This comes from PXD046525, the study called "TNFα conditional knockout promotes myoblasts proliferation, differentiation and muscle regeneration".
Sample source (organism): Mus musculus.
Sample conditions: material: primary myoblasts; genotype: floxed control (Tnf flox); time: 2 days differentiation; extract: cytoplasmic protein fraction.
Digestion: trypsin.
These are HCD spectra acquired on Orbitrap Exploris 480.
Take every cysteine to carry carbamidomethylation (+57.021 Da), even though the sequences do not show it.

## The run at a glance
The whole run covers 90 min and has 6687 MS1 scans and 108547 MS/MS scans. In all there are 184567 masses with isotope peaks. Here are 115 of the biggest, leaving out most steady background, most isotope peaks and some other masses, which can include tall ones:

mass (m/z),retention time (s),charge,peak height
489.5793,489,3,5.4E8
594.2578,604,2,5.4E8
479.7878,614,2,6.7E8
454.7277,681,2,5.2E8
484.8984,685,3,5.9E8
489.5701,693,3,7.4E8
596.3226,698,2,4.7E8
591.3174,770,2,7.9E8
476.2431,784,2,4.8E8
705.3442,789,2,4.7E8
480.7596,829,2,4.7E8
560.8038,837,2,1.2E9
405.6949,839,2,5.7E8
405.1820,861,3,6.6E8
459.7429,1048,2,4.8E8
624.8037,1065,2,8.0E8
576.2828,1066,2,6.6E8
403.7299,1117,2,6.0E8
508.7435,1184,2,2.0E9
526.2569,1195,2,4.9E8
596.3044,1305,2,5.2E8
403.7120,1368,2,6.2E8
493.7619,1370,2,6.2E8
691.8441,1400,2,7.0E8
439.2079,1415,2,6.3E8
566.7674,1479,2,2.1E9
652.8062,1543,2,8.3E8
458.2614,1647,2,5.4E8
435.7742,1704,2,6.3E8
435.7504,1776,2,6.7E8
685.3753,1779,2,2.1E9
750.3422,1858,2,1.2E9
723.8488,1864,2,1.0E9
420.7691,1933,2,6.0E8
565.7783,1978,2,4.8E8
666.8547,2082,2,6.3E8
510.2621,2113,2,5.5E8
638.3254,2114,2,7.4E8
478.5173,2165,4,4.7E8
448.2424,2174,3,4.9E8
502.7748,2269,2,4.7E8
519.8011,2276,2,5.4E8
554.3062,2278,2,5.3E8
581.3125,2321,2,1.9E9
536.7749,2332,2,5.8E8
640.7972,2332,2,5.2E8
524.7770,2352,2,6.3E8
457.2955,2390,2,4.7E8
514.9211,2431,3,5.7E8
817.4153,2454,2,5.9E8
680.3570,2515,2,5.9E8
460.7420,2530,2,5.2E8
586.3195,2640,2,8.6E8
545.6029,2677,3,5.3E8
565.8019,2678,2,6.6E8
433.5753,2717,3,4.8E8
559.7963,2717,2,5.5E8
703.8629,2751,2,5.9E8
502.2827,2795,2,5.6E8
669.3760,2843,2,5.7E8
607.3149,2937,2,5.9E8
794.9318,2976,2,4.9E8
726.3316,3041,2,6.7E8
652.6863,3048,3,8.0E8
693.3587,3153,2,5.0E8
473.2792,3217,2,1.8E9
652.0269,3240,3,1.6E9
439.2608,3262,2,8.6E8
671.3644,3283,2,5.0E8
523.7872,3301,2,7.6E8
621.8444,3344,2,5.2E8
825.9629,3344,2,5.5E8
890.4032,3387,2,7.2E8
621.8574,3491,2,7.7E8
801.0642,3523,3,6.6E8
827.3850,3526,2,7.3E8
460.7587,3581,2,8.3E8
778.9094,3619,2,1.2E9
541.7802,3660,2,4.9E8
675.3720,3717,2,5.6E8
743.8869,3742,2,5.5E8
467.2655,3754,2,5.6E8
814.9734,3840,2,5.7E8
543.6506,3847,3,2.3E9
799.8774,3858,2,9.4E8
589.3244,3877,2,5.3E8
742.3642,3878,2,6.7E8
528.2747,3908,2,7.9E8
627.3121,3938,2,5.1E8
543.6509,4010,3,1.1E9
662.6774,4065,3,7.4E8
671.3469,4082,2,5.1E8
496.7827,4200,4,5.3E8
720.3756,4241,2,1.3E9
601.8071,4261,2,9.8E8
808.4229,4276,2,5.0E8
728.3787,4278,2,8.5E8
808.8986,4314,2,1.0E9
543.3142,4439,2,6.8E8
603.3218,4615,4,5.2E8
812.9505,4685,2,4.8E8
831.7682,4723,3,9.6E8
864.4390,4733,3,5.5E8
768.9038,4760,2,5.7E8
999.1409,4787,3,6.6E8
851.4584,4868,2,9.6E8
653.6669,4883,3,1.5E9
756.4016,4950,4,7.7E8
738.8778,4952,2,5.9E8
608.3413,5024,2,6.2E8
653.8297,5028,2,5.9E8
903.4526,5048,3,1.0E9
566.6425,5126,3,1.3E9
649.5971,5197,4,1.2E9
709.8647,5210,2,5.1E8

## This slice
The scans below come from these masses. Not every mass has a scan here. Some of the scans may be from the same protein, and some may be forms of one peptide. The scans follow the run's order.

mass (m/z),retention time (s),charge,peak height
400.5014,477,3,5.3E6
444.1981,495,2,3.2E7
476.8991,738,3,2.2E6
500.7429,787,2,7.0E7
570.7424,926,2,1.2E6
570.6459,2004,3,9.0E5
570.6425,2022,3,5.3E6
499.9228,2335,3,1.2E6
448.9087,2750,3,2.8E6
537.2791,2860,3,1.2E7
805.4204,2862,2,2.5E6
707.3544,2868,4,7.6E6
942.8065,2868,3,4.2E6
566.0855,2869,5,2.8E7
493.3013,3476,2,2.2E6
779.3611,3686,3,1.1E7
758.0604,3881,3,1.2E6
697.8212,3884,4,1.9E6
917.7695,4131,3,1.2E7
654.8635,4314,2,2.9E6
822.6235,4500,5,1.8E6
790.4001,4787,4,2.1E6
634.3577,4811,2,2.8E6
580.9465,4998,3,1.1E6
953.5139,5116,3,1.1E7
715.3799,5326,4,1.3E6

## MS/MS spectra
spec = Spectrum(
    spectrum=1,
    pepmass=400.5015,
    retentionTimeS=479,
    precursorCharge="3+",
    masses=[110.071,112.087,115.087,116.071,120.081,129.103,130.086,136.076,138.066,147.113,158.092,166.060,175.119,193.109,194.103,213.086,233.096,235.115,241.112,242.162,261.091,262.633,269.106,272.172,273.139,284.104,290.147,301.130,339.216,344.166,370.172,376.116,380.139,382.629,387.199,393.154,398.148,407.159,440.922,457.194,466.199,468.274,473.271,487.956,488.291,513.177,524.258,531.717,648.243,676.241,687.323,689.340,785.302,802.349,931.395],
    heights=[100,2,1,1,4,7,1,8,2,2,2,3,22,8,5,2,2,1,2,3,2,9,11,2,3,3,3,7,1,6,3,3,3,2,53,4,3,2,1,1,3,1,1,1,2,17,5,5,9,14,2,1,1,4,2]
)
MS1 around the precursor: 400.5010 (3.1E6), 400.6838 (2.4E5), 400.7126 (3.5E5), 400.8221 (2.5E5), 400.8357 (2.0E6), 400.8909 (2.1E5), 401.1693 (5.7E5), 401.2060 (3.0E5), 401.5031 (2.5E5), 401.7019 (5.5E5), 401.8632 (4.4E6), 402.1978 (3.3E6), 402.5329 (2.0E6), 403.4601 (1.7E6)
Sequence: HMEDYHPDR 0.99
Peak identities:
H immonium	110.071
R-NH3 immonium	112.087
Y immonium	136.076
y1-NH3	158.092
y1	175.119
y3^2	194.103
int(PD)	213.086
int(ME-CO)	233.096
a2	241.112
int(ME)	261.091
y4^2	262.633
b2	269.106
y2	290.147
int(YH)	301.130
y5^2	344.166
y3-NH3	370.172
int(MED)	376.116
b3-H2O	380.139
y3	387.199
b3	398.148
b6^2	407.159
y7-H2O^2	457.194
y7^2	466.199
b4	513.177
y4	524.258
y8^2	531.717
a5	648.243
b5	676.241
y5	687.323
y6	802.349
y7	931.395

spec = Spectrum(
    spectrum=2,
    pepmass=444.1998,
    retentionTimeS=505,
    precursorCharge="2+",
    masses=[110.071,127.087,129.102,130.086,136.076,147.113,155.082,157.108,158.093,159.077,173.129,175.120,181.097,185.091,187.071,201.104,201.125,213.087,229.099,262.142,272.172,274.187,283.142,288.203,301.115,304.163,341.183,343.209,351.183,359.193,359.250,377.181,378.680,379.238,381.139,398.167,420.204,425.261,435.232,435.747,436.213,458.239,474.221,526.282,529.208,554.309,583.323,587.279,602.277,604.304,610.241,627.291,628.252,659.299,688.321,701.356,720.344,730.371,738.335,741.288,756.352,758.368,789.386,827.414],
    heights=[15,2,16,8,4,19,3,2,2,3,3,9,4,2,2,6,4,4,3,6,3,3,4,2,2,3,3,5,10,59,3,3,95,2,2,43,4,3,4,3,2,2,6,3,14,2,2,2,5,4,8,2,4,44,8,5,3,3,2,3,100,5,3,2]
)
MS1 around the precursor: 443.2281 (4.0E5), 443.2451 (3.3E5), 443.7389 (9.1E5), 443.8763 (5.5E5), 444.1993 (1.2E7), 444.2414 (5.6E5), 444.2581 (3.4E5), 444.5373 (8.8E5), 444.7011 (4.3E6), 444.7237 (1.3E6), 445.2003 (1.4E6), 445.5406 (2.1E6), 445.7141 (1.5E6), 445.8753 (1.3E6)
Sequence: MPGQDPDK 0.99
Peak identities:
int(PG-CO)	127.087
y1-H2O	129.102
y1-NH3	130.086
y1	147.113
int(PG)	155.082
int(DP-CO)	185.091
a2	201.104
int(DP)	213.087
b2	229.099
y2	262.142
int(PGQ)	283.142
int(GQD)	301.115
y3-H2O	341.183
y3	359.193
y7^2	378.680
int(PGQD)	398.167
y4	474.221
b5	529.208
y5	602.277
y6	659.299
y7-H2O	738.335
b7	741.288
y7	756.352

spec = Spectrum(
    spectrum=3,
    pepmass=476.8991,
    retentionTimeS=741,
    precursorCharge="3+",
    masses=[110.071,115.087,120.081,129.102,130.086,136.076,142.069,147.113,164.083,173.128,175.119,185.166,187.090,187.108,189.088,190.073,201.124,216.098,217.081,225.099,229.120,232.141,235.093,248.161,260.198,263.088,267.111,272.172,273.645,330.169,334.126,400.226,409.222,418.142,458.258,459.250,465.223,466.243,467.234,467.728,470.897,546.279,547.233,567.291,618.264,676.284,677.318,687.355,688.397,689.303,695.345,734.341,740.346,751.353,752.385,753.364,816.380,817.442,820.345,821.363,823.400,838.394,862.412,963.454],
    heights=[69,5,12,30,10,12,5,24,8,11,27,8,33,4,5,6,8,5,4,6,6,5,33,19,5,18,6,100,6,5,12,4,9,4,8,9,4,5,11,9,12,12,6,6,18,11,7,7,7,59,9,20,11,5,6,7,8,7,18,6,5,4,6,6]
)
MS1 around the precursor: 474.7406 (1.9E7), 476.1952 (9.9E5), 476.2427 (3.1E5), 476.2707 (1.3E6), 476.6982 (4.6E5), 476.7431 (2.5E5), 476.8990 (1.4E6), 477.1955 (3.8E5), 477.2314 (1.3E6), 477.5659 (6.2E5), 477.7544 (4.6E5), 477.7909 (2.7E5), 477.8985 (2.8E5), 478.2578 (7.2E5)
Sequence: HSAGLTQGMHAYR 0.99
Peak identities:
H immonium	110.071
Y immonium	136.076
y1	175.119
int(SAG)	216.098
b2	225.099
y4^2	273.645
y3	409.222
b5	466.243
precursor-H2O^3	470.897
y4	546.279
b6	567.291
y5	677.318
b7	695.345
y6	734.341
y7	862.412
y8	963.454

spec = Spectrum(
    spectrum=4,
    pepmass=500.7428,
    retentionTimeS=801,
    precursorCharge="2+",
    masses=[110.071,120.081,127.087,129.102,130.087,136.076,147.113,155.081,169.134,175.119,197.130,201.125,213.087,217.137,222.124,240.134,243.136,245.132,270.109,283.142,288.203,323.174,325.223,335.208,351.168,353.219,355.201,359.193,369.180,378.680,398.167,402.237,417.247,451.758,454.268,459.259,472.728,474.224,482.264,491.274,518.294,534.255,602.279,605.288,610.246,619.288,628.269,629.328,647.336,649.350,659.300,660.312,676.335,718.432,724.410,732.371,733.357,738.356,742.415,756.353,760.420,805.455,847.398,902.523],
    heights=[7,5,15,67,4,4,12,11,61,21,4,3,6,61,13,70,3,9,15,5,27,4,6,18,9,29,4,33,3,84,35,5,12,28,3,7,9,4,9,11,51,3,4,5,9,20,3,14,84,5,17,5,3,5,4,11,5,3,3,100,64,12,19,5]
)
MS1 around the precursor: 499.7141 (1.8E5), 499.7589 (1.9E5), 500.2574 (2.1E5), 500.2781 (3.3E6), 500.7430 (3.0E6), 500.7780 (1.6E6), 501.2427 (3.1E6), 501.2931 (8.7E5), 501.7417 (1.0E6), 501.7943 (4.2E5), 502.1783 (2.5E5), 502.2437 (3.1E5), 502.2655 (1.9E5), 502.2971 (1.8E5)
Against scan 2, this peptide measures about 113.09 Da heavier. Recurring here: that scan's y1, y3, y4, y5, y6, y7 and y7^2.
Sequence: LMPGQDPDK 0.99
Peak identities:
y1-H2O	129.102
y1-NH3	130.087
y1	147.113
a2	217.137
b2	245.132
int(PGQ)	283.142
y3	359.193
y7^2	378.680
int(PGQD)	398.167
y4	474.224
y5	602.279
int(PGQDPD)	610.246
y6	659.300
y7	756.353

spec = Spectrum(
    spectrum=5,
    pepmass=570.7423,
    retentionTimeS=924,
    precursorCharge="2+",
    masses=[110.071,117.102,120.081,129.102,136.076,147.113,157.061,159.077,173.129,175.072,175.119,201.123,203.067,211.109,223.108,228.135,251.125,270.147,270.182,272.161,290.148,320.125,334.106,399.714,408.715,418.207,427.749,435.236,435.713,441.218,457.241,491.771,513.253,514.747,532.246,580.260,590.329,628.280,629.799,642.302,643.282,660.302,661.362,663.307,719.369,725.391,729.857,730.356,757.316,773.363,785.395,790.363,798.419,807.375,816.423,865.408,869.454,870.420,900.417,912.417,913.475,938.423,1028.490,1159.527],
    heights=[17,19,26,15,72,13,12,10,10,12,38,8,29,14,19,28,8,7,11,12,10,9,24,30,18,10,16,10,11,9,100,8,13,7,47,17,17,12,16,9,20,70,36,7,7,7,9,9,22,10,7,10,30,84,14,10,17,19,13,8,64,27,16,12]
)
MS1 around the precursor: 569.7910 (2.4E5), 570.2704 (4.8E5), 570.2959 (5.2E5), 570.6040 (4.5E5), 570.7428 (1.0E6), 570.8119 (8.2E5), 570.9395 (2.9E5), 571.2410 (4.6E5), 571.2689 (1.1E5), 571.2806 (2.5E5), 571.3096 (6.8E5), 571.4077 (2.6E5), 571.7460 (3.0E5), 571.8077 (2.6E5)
Sequence: SDMFQNQDR 0.99
Peak identities:
F immonium	120.081
a2	175.072
y1	175.119
b2	203.067
y2	290.148
b3	334.106
y3	418.207
y4	532.246
y5-H2O	642.302
y5-NH3	643.282
y5	660.302
y6-NH3	790.363
y6	807.375
y7	938.423

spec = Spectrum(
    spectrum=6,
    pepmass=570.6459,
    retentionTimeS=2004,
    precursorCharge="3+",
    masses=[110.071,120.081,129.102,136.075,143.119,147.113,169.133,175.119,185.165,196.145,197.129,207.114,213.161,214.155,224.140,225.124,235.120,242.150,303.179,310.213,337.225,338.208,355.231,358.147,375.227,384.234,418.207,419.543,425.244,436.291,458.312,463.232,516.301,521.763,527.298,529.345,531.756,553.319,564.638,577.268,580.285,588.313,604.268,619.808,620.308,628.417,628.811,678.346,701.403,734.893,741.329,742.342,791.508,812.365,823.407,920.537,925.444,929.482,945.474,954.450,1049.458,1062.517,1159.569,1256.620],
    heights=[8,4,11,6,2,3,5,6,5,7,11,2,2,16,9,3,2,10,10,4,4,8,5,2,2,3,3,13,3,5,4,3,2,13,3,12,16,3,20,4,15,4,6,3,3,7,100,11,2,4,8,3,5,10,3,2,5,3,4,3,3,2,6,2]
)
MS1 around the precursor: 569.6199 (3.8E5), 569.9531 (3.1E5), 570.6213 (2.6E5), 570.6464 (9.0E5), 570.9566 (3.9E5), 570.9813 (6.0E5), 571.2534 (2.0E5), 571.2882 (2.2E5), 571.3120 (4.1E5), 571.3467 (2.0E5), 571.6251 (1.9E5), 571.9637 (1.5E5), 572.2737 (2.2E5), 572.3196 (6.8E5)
Sequence: QLIVPPHLAHGEN(deam)GAR 0.90
Peak identities:
H immonium	110.071
int(VP-CO)	169.133
y1	175.119
int(IV-CO)	185.165
int(VP)	197.129
int(IV)	213.161
a2	214.155
b2-H2O	224.140
b2-NH3	225.124
int(PH)	235.120
b2	242.150
y3	303.179
int(IVP)	310.213
b3-H2O	337.225
b3-NH3	338.208
b3	355.231
b7-H2O^2	384.234
y4	418.207
b4-H2O	436.291
y9^2	463.232
y10^2	531.756
precursor-H2O^3	564.638
y11^2	580.285
y6	604.268
y12-H2O^2	619.808
y12-NH3^2	620.308
y12^2	628.811
y13^2	678.346
y14^2	734.893
y7	741.329
y8	812.365
y9	925.444
y10	1062.517
y11	1159.569
y12	1256.620

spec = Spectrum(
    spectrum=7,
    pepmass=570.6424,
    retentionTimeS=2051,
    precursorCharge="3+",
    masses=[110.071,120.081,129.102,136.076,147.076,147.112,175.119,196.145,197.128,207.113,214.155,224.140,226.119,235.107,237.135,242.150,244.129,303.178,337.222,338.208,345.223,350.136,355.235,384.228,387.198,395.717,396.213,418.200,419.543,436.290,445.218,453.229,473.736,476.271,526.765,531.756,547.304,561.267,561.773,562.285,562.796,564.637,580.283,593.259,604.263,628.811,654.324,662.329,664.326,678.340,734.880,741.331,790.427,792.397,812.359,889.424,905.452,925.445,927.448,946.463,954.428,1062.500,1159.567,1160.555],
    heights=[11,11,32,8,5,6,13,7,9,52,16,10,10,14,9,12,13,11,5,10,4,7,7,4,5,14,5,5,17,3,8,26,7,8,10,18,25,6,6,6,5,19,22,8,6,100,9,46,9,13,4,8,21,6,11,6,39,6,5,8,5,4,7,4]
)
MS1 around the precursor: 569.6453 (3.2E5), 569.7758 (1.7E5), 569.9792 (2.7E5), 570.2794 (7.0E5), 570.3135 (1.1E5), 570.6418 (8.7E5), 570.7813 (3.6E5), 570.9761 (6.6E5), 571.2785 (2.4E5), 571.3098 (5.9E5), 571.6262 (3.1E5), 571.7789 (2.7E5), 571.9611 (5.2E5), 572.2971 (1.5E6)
Same precursor as scan 6. The peaks in common include that scan's y9, y10, y10^2, y11, y11^2, y12^2, y13^2 and y14^2.
Sequence: QLIVPPHLAHGEN(deam)GAR 0.98
Peak identities:
H immonium	110.071
y1	175.119
a2	214.155
b2-H2O	224.140
b2	242.150
y3	303.178
b3-H2O	337.222
b3-NH3	338.208
b3	355.235
b7-H2O^2	384.228
y4	418.200
b4-H2O	436.290
y10^2	531.756
precursor-H2O^3	564.637
y11^2	580.283
y6	604.263
y12^2	628.811
y13^2	678.340
y14^2	734.880
y7	741.331
y8	812.359
y9	925.445
y10	1062.500
y11	1159.567

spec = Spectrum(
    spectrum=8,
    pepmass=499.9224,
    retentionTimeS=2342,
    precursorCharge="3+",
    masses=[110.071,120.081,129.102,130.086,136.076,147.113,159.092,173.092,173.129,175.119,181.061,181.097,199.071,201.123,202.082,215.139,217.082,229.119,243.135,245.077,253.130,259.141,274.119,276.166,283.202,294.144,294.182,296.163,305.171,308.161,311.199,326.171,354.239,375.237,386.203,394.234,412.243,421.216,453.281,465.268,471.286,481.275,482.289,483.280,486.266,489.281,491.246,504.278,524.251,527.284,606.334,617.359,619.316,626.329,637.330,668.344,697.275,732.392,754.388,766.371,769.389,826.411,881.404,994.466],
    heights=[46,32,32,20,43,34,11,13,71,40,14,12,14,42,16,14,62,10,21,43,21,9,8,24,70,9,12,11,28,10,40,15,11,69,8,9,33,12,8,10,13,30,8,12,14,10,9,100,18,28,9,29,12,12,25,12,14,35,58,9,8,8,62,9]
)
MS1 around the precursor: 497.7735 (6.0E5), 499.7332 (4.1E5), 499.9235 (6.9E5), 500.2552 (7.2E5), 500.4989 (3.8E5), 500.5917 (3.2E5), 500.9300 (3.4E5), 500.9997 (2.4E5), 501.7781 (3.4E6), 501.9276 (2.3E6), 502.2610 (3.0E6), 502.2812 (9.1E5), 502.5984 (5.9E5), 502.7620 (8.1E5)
Sequence: LAHDSLEDLEVTR 0.99
Peak identities:
H immonium	110.071
y1	175.119
y2-NH3	259.141
y2	276.166
y3	375.237
y4-H2O	486.266
y4	504.278
b5	524.251
y5	617.359
b6-H2O	619.316
b6	637.330
y6	732.392
b7	766.371
b8	881.404

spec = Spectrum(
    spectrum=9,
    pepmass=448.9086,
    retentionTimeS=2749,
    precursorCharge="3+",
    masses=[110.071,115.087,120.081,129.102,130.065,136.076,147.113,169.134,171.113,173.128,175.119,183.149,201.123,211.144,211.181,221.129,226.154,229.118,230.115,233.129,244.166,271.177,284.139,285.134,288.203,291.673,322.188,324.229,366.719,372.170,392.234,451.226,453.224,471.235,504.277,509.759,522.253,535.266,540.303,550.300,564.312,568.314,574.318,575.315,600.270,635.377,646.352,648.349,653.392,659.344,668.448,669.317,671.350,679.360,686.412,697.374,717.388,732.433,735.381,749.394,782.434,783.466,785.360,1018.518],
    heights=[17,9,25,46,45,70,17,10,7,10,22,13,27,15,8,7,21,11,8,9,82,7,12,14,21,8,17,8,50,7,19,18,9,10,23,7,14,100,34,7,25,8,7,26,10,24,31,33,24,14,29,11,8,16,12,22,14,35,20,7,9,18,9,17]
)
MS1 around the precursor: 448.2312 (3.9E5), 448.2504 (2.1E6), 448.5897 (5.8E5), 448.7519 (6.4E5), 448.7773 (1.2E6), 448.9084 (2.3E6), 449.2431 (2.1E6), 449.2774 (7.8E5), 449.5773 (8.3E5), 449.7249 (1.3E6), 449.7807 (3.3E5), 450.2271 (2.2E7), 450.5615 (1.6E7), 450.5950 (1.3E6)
Sequence: TPKPWSLSCLR 0.99
Peak identities:
a2	171.113
y1	175.119
y2-NH3	271.177
y2	288.203
y8^2	509.759
y4	535.266
y5	648.349
b6-H2O	679.360
y6	735.381
y8	1018.518

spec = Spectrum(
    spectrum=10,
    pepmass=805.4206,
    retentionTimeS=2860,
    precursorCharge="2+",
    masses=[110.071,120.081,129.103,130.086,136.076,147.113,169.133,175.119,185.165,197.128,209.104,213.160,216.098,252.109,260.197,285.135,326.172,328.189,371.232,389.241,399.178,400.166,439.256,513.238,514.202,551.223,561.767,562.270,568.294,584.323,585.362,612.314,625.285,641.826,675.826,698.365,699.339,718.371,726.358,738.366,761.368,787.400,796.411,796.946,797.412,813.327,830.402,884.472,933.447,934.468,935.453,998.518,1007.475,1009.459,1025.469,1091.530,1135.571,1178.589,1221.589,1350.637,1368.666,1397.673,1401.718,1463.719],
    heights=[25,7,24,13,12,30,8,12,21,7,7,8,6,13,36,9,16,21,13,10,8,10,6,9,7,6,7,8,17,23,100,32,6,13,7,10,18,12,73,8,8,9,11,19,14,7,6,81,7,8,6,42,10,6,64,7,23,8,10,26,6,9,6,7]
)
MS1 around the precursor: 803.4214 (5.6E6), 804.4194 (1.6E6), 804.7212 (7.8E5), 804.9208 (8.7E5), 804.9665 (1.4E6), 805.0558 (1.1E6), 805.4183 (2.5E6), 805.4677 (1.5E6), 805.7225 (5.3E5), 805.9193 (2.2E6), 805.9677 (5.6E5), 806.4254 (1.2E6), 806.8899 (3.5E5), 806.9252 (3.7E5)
Sequence: VIDFHNPSDPVEIK 0.90
Peak identities:
H immonium	110.071
F immonium	120.081
y1-H2O	129.103
y1-NH3	130.086
y1	147.113
int(PV-CO)	169.133
a2	185.165
int(PV)	197.128
b2	213.160
int(HN)	252.109
y2	260.197
int(FH)	285.135
int(PVE)	326.172
b3	328.189
y3-H2O	371.232
y3	389.241
int(FHN)	399.178
int(PVEI)	439.256
b9^2	513.238
int(DFHN)	514.202
b10^2	561.767
b10^2 iso1	562.270
y10^2	568.294
a5	584.323
y5	585.362
b5	612.314
int(PSDPVE)	625.285
y11^2	641.826
b12^2	675.826
a6	698.365
y12^2	699.339
b6	726.358
precursor-H2O^2	796.411
y8	884.472
y9	998.518
b9	1025.469
y10	1135.571
b11	1221.589
b12	1350.637
y12	1397.673
b13	1463.719

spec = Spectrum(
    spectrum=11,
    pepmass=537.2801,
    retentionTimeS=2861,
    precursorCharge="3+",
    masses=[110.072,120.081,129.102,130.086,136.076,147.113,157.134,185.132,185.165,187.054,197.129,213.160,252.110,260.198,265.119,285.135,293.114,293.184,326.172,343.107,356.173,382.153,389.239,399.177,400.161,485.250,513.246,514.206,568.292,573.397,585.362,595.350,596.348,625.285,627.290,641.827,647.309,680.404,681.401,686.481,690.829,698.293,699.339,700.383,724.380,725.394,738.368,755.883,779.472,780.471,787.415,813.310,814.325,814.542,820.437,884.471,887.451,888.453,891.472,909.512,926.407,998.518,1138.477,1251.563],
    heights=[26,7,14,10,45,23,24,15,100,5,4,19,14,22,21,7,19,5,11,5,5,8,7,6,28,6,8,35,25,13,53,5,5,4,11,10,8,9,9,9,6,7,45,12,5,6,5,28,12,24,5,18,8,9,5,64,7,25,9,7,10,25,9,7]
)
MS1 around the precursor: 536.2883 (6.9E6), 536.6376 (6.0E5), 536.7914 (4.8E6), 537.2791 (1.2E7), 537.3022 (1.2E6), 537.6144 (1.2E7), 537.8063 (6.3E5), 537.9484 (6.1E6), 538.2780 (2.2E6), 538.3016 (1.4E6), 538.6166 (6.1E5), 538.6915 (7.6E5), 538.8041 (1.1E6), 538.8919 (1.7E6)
Same neutral mass as scan 10, at another charge and at about the same time. Shared peaks include that scan's y2, y3, y5, y8, y9, y10^2, y11^2 and y12^2.
Sequence: VIDFHNPSDPVEIK 0.99
Peak identities:
H immonium	110.072
F immonium	120.081
y1-H2O	129.102
y1-NH3	130.086
y1	147.113
a2	185.165
int(PV)	197.129
b2	213.160
int(HN)	252.110
y2	260.198
int(FH)	285.135
y5^2	293.184
int(PVE)	326.172
y3	389.239
int(FHN)	399.177
int(DFH)	400.161
int(IDFH)	513.246
int(DFHN)	514.206
y10^2	568.292
y5	585.362
int(PSDPVE)	625.285
y11^2	641.827
y12-NH3^2	690.829
y12^2	699.339
y6	700.383
y13^2	755.883
y7	787.415
y8	884.471
y9	998.518

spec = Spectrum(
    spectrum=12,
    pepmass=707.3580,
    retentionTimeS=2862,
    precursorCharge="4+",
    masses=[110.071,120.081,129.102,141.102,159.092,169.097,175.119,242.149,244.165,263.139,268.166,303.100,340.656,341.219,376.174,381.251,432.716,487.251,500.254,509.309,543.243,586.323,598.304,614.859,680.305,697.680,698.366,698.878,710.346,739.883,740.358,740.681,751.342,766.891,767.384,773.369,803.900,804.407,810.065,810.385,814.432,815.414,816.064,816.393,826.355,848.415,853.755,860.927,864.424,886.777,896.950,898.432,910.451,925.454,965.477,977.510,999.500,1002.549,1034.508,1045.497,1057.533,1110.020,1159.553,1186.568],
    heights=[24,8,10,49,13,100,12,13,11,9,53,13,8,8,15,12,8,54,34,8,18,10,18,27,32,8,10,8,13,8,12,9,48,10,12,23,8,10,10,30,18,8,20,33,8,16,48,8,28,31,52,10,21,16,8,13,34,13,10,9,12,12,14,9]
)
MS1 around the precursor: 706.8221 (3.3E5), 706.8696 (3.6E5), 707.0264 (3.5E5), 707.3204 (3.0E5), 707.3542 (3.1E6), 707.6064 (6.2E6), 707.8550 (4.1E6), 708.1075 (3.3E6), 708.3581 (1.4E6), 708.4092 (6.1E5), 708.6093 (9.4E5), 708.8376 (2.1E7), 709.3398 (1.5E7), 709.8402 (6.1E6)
Sequence: PAVLQVECHPYLAQNELIAHCHAR 0.99
Peak identities:
H immonium	110.071
a2	141.102
b2	169.097
y1	175.119
int(LQ)	242.149
b3	268.166
y5^2	340.656
int(VLQ)	341.219
y6^2	376.174
b4	381.251
y7^2	432.716
b5	509.309
y4	543.243
y15^3	598.304
y5	680.305
y12^2	710.346
b13^2	739.883
y18^3	740.358
y6	751.342
y13^2	766.891
y19^3	773.369
b14^2	803.900
b14^2 iso1	804.407
y20^3	816.064
y20^3 iso1	816.393
y14^2	848.415
y21^3	853.755
b15^2	860.927
y7	864.424
y22^3	886.777
y15^2	896.950
y23^3	910.451
b16^2	925.454
y16^2	965.477
y8	977.510
b9	1034.508
y17^2	1045.497
y18^2	1110.020
y19^2	1159.553

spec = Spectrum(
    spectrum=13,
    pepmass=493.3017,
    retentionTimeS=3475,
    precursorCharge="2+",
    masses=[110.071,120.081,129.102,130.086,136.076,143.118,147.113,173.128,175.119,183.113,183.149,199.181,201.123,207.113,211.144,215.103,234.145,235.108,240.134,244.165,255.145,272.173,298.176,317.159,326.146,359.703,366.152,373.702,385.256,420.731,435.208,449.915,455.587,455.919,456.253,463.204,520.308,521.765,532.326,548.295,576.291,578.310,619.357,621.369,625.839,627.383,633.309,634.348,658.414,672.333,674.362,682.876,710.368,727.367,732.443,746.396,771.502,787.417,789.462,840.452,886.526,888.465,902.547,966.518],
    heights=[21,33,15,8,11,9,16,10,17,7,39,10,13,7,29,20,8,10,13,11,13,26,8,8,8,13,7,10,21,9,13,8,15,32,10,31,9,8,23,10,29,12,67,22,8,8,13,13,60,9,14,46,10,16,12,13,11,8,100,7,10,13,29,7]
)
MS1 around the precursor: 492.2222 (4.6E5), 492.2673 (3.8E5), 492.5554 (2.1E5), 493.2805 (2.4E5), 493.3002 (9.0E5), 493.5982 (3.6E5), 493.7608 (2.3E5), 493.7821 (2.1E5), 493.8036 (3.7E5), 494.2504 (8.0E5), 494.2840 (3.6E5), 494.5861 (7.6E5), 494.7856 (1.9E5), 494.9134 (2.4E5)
Sequence: VDIPSIITK 0.90
Peak identities:
y1-H2O	129.102
y1-NH3	130.086
y1	147.113
b2	215.103
y6	658.414
y7	771.502
y8	886.526

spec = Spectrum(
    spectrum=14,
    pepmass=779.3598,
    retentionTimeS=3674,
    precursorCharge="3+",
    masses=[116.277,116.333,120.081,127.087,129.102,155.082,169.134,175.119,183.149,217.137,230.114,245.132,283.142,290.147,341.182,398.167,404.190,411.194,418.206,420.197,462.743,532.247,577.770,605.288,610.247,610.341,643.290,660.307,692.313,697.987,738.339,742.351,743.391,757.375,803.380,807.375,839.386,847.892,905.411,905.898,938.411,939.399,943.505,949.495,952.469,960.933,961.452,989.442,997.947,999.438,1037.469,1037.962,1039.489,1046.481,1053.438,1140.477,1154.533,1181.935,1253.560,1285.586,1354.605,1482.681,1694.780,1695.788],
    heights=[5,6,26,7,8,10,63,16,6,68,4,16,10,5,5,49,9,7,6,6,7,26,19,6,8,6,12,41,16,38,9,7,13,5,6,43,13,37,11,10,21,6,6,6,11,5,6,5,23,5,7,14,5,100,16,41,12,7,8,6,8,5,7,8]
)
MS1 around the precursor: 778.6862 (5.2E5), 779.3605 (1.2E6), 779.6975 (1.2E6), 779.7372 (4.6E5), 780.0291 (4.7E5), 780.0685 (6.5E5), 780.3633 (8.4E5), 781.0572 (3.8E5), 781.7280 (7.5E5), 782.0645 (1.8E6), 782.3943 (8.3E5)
Relative to scan 5, the neutral mass is about 1195.59 Da heavier. The peaks in common include that scan's y1, y2, y3, y4, y5, y6 and y7.
Sequence: LMPGQDPDKTISDMFQNQDR 0.99
Peak identities:
F immonium	120.081
int(PG-CO)	127.087
int(PG)	155.082
y1	175.119
a2	217.137
b2	245.132
int(PGQ)	283.142
y2	290.147
int(PDK)	341.182
int(PGQD)	398.167
y6^2	404.190
y3	418.206
y4	532.247
int(PGQDPD)	610.247
y5	660.307
y18^3	697.987
y6	807.375
y14-NH3^2	839.386
y14^2	847.892
y15^2	905.411
y7	938.411
y16-NH3^2	960.933
y17-NH3^2	989.442
y17^2	997.947
y18-H2O^2	1037.469
y18-NH3^2	1037.962
y18^2	1046.481
y8	1053.438
y9	1140.477
y10	1253.560
y11	1354.605
y14	1694.780
y14 iso1	1695.788

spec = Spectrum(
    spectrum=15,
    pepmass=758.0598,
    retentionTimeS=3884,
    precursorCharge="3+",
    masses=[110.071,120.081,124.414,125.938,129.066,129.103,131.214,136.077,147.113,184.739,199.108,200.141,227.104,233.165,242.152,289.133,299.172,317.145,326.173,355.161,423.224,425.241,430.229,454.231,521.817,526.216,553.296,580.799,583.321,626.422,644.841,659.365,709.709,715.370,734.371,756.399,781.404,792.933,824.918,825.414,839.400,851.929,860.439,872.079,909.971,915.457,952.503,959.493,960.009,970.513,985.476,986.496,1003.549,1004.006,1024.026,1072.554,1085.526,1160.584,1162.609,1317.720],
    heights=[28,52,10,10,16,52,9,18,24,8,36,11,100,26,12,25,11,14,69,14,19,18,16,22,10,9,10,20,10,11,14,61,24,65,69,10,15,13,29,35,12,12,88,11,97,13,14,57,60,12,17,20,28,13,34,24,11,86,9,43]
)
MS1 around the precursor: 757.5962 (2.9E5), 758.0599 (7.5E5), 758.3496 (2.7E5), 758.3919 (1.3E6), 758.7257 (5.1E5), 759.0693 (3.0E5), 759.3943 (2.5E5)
Sequence: GAPEVVASLCKPETVPVDFEK 0.99
Peak identities:
F immonium	120.081
b2	129.066
y1-H2O	129.103
y1	147.113
int(PE-CO)	199.108
int(PE)	227.104
int(CK)	289.133
int(PEV)	326.173
b4	355.161
y3	423.224
int(PEVV)	425.241
b5	454.231
b6	553.296
y10^2	580.799
y11^2	644.841
y19^3	715.370
y6	734.371
y13^2	781.404
y14^2	824.918
y14^2 iso1	825.414
y15-NH3^2	851.929
y15^2	860.439
y16^2	909.971
y17^2	959.493
y18^2	1024.026
y19^2	1072.554
y10	1160.584

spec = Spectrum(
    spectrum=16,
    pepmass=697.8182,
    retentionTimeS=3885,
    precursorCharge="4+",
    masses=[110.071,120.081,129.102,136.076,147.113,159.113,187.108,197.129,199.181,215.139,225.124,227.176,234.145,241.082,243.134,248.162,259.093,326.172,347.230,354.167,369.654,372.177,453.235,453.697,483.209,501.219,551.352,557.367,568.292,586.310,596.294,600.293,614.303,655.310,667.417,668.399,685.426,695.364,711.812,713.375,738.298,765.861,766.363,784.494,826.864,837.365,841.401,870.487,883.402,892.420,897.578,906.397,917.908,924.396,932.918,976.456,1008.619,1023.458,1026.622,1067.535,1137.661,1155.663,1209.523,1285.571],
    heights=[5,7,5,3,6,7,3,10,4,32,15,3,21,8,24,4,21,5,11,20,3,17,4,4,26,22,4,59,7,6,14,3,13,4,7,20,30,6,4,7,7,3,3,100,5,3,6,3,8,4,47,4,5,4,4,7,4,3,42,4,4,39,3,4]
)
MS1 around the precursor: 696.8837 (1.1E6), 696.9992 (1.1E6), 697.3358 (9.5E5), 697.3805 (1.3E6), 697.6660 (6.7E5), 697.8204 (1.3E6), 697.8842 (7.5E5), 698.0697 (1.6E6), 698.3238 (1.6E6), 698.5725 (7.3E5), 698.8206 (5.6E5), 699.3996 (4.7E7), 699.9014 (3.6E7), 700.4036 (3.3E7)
Sequence: CANHPSAVSVLTEHSEDLGEFMETK 0.90
Peak identities:
H immonium	110.071
F immonium	120.081
y1-H2O	129.102
y1	147.113
y2	248.162
b7^2	369.654
b9-H2O^2	453.697
y5	655.310
y12^2	711.812
b7	738.298
y14^2	826.864
b8	837.365
y15^2	883.402
b9-H2O	906.397
b17^2	917.908
b9	924.396
y16^2	932.918
y17^2	976.456
b10	1023.458
y11	1285.571

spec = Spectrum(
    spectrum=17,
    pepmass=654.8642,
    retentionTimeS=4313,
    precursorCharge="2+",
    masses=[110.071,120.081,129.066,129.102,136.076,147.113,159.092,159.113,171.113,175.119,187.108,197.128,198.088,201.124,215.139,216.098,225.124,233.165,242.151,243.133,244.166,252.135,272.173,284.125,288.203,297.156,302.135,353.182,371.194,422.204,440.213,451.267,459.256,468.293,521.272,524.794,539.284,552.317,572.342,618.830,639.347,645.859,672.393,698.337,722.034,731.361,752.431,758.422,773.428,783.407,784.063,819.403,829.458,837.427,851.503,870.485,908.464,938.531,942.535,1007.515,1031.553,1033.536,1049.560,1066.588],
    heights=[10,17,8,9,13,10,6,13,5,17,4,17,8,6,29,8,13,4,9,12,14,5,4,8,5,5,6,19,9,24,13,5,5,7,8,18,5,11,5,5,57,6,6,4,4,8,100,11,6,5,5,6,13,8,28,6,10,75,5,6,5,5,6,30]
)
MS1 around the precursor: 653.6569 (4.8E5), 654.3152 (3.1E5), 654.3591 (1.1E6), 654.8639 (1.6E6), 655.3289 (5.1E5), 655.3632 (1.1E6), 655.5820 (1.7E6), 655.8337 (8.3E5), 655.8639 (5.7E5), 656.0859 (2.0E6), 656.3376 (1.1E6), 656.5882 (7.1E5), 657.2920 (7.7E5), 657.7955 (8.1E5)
Sequence: ELQSVLSTYLR 0.99
Peak identities:
Y immonium	136.076
int(SV-CO)	159.113
y1	175.119
int(SV)	187.108
int(QS-H2O)	198.088
int(LS)	201.124
a2	215.139
int(QS)	216.098
b2-H2O	225.124
int(LQ)	242.151
b2	243.133
y2	288.203
b3-H2O	353.182
b3	371.194
b4-H2O	440.213
y3	451.267
y9-H2O^2	524.794
b5-H2O	539.284
y4	552.317
y5	639.347
precursor-H2O^2	645.859
y6	752.431
y7	851.503
y8	938.531
y9-NH3	1049.560
y9	1066.588

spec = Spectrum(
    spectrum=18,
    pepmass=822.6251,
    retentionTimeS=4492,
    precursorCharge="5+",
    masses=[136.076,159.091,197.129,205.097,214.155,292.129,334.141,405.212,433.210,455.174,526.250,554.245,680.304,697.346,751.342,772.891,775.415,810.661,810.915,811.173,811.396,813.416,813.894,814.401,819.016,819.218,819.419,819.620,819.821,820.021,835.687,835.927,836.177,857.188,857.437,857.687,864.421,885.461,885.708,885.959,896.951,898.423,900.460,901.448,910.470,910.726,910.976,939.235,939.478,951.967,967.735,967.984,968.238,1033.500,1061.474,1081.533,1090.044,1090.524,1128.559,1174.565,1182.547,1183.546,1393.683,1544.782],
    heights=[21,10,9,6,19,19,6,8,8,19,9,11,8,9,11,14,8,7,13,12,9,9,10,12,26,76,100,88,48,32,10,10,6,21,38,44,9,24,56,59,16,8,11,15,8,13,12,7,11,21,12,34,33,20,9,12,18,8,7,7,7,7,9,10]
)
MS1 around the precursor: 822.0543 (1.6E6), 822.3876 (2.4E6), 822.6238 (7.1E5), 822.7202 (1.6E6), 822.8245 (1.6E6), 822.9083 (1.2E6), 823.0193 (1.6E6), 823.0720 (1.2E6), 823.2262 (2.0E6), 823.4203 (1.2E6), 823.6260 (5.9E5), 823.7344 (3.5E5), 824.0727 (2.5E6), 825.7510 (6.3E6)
Compared with scan 12, this peptide measures about 1282.69 Da heavier. Recurring here: that scan's y5, y6, y7 and y15^2.
Sequence: QIDDVLSVASVRPAVLQVECHPYLAQNELIAHCHAR 0.60
Peak identities:
Y immonium	136.076
a2	214.155
b4-NH3	455.174
b5-NH3	554.245
y5	680.304
y6	751.342
precursor-H2O^5	819.016
precursor-NH3^5	819.218
precursor-NH3^5 iso1	819.419
precursor-NH3^5 iso2	819.620
precursor-NH3^5 iso3	819.821
y7	864.421
y15^2	896.951
Apparently also in the isolation window: GFEVVYM(ox)TEPIDEYCVQQLK, 3+, precursor 822.06. Ions: b2 205.097, b3 334.141, b4 433.210, y6 775.415, y9 1182.547

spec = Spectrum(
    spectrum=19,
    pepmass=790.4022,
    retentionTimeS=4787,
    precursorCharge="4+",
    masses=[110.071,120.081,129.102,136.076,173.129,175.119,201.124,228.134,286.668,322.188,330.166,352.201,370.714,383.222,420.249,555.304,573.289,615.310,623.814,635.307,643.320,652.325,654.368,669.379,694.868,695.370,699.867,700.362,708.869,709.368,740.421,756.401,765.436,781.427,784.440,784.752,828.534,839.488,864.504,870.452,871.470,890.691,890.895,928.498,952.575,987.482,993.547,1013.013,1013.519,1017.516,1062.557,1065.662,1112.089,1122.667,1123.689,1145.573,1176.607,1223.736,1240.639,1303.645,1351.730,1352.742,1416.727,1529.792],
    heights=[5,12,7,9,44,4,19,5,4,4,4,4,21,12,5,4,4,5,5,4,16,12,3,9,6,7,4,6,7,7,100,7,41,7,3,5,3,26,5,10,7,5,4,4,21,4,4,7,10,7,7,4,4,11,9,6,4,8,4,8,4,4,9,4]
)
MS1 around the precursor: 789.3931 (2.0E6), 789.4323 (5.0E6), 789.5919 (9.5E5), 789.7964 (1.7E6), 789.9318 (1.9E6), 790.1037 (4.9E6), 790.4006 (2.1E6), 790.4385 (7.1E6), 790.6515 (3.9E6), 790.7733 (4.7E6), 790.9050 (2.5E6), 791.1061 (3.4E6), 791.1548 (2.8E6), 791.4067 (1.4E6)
Sequence: TVESYVQEVVGQDKPVFMEEVPLAHTAR 0.90
Peak identities:
H immonium	110.071
F immonium	120.081
Y immonium	136.076
a2	173.129
y1	175.119
b2	201.124
int(LAH)	322.188
b3	330.166
y7^2	383.222
y5	555.304
y7	765.436
y21^3	784.752
y8	864.504
y9	993.547
y18^2	1013.013
y18^2 iso1	1013.519
y19^2	1062.557
y20^2	1112.089
y21^2	1176.607
y22^2	1240.639

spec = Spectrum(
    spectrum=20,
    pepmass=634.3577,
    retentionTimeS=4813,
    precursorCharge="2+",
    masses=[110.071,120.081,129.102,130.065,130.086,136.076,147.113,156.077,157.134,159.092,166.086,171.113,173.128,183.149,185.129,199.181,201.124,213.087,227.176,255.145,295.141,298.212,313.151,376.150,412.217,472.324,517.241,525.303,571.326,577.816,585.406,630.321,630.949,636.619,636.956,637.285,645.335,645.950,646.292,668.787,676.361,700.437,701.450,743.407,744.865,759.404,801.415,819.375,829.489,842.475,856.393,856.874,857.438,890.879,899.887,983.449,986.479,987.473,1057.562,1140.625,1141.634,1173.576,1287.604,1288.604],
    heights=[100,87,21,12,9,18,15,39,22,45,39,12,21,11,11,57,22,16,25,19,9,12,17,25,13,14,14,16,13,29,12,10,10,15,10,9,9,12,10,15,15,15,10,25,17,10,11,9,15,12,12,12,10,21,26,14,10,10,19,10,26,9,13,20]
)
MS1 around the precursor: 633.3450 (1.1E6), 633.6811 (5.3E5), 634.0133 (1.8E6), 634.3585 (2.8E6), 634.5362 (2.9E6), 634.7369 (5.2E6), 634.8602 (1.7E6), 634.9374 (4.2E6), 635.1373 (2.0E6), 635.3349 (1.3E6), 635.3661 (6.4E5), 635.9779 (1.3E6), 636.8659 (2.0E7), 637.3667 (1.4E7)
Sequence: IPGSAVLIFDVH 0.99
Peak identities:
H immonium	110.071
F immonium	120.081
y1	156.077
a2	183.149
y2	255.145
int(PGSA)	313.151
int(PGSAV)	412.217
y4	517.241
b6	525.303
y11^2	577.816
y5	630.321
y6	743.407
y7	842.475
y10	1057.562

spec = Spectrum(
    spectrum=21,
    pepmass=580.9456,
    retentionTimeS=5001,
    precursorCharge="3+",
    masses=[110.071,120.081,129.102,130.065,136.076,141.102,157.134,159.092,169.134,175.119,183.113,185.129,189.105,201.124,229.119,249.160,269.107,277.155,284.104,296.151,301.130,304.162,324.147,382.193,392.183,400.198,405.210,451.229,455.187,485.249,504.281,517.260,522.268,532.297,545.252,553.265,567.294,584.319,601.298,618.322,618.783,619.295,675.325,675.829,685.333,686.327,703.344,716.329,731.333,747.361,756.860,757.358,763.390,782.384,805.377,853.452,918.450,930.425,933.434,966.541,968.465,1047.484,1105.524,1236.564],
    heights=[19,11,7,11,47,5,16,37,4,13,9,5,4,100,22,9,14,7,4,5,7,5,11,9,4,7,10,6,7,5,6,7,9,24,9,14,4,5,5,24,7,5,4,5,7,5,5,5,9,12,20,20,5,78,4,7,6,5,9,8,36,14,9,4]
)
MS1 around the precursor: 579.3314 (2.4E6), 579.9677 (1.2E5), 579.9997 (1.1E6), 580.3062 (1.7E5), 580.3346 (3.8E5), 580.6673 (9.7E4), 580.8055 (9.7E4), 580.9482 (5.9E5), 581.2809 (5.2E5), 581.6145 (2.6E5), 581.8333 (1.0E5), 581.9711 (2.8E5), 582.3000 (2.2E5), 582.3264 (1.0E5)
Sequence: DLYLMHWPYAFER 0.99
Peak identities:
H immonium	110.071
F immonium	120.081
Y immonium	136.076
W immonium	159.092
y1	175.119
a2	201.124
b2	229.119
int(LY-CO)	249.160
int(MH)	269.107
int(LY)	277.155
int(HW-CO)	296.151
y2	304.162
int(HW)	324.147
int(LMH)	382.193
b3	392.183
y3	451.229
int(MHW)	455.187
y4	522.268
int(YLMH)	545.252
y8^2	553.265
y9^2	618.783
y10^2	675.325
y10^2 iso1	675.829
y5	685.333
y11^2	756.860
y11^2 iso1	757.358
y6	782.384
y7	968.465
y8	1105.524
y9	1236.564

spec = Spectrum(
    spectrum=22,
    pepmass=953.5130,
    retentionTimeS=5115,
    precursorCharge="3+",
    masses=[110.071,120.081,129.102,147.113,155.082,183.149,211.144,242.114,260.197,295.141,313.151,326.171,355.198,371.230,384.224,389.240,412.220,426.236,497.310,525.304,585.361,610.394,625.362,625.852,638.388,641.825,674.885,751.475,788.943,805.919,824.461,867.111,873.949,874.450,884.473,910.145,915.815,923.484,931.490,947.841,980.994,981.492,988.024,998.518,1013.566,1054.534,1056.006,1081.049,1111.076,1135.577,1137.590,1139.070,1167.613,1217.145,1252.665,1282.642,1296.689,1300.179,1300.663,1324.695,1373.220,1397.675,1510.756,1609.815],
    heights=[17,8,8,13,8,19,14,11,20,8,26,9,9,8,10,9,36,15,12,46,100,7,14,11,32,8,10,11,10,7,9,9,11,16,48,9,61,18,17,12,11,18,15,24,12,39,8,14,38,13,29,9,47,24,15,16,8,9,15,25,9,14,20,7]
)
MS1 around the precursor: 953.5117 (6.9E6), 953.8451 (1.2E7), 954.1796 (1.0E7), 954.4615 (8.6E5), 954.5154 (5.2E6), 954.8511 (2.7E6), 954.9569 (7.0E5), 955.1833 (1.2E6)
Compared with scan 10, this peptide measures about 1248.69 Da heavier. Shared peaks include scan 10's y2, y3, y5, y8, y9, y10, y11^2 and y12. Shifted by that mass, divided by the ion's charge: that scan's b9^2 to 1137.590 (b21^2 here), b12^2 to 1300.179 (b24^2 here).
Sequence: IPGSAVLIFDVHVIDFHNPSDPVEIK 0.99
Peak identities:
H immonium	110.071
F immonium	120.081
y1-H2O	129.102
y1	147.113
int(PG)	155.082
a2	183.149
b2	211.144
int(PGS)	242.114
y2	260.197
int(PGSA)	313.151
int(PVE)	326.171
b4	355.198
y3-H2O	371.230
y3	389.240
int(PGSAV)	412.220
b5	426.236
a6	497.310
b6	525.304
y5	585.361
a7	610.394
b7	638.388
y11^2	641.825
b13^2	674.885
b8	751.475
b15^2	788.943
y15^2	873.949
y15^2 iso1	874.450
y8	884.473
y25^3	915.815
y16^2	923.484
precursor-NH3^3	947.841
y17^2	980.994
y9-NH3	981.492
b18^2	988.024
y9	998.518
b10	1013.566
y18^2	1054.534
y19^2	1111.076
y10	1135.577
b21^2	1137.590
y20^2	1167.613
y21^2	1217.145
y22^2	1252.665
y11	1282.642
b24^2	1300.179
y24^2	1324.695
y25^2	1373.220
y12	1397.675
y13	1510.756
y14	1609.815

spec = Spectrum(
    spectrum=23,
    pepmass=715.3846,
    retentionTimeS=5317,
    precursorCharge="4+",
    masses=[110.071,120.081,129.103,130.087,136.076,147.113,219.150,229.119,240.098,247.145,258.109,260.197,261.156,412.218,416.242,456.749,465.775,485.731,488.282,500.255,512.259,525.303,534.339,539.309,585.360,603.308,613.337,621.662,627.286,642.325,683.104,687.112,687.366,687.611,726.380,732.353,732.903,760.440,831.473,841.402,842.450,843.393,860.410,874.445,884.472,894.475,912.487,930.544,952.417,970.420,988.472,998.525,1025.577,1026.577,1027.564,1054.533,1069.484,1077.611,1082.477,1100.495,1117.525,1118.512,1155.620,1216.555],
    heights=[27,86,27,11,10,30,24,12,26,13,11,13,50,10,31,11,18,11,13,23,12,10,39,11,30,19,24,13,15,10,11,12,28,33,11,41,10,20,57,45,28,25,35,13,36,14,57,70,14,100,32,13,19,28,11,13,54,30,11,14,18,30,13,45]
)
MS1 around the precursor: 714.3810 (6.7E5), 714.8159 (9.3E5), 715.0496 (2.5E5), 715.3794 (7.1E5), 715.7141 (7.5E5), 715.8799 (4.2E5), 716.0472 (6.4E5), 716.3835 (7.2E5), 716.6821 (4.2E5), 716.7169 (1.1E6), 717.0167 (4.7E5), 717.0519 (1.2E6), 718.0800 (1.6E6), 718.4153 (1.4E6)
Same neutral mass as scan 22, at another charge, but 3 min later. The peaks in common include scan 22's b6, y1, y2, y5, y8, y9 and y18^2.
Sequence: IPGSAVLIFDVHVIDFHNPSDPVEIK 0.90
Peak identities:
H immonium	110.071
F immonium	120.081
y1-H2O	129.103
y1-NH3	130.087
y1	147.113
y2	260.197
b6	525.303
y5	585.360
y25^4	687.112
y25^4 iso1	687.366
y25^4 iso2	687.611
y8	884.472
y9	998.525
y18^2	1054.533
Apparently also in the isolation window: TPMGIILDALEQQEDNINK, 3+, precursor 714.70. Ions: y2 261.156, y4 488.282, b5 500.255, y5 603.308, b6 613.337, y6 732.353, y7 860.410, b9 912.487, y8 988.472, b10 1025.577

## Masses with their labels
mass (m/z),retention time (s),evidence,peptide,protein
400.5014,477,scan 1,HMEDYHPDR,Arhgef7
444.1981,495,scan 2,MPGQDPDK,Fkbp10
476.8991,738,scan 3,HSAGLTQGMHAYR,Atp13a3
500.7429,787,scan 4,LMPGQDPDK,Fkbp10
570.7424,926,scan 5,SDMFQNQDR,Fkbp10
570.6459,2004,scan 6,QLIVPPHLAHGEN(deam)GAR,Fkbp10
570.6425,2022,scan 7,QLIVPPHLAHGEN(deam)GAR,Fkbp10
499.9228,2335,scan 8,LAHDSLEDLEVTR,Atp13a3
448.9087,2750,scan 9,TPKPWSLSCLR,Arhgef7
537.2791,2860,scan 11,VIDFHNPSDPVEIK,Fkbp10
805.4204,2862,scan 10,VIDFHNPSDPVEIK,Fkbp10
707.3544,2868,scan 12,PAVLQVECHPYLAQNELIAHCHAR,Akr1a1
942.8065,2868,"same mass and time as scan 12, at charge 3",PAVLQVECHPYLAQNELIAHCHAR,Akr1a1
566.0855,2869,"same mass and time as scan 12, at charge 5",PAVLQVECHPYLAQNELIAHCHAR,Akr1a1
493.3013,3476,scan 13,VDIPSIITK,Snx14
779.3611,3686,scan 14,LMPGQDPDKTISDMFQNQDR,Fkbp10
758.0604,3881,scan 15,GAPEVVASLCKPETVPVDFEK,Atp13a3
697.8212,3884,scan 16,CANHPSAVSVLTEHSEDLGEFMETK,Arhgef7
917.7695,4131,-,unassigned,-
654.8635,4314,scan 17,ELQSVLSTYLR,Arhgef7
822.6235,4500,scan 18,QIDDVLSVASVRPAVLQVECHPYLAQNELIAHCHAR (uncertain),"Akr1a1, if the peptide is right"
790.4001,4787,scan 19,TVESYVQEVVGQDKPVFMEEVPLAHTAR,Aars2
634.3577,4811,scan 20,IPGSAVLIFDVH,Fkbp10
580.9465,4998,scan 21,DLYLMHWPYAFER,Akr1a1
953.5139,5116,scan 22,IPGSAVLIFDVHVIDFHNPSDPVEIK,Fkbp10
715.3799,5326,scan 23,IPGSAVLIFDVHVIDFHNPSDPVEIK,Fkbp10

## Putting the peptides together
- Scans 1, 9, 16 and 17: 4 peptides of Rho guanine nucleotide exchange factor 7 (Arhgef7, Q9ES28). These scans cover residues 268-278, 344-368, 402-410 and 625-635 of its 862 residues.
- Scans 2, 4, 5, 6, 7, 10, 11, 14, 20, 22 and 23: 8 peptides of Peptidyl-prolyl cis-trans isomerase FKBP10 (Fkbp10, Q61576). These scans cover residues 357-382, 452-467 and 536-555 of its 581 residues.
- Scans 3, 8 and 15: 3 peptides of Polyamine-transporting ATPase 13A3 (Atp13a3, Q5XF89). These scans cover residues 171-183, 649-669 and 809-821 of its 1219 residues.
- Scans 12 and 21: 2 peptides of Aldo-keto reductase family 1 member A1 (Akr1a1, Q9JII6). These scans cover residues 108-120 and 180-203 of its 325 residues. Scan 18 may belong here too.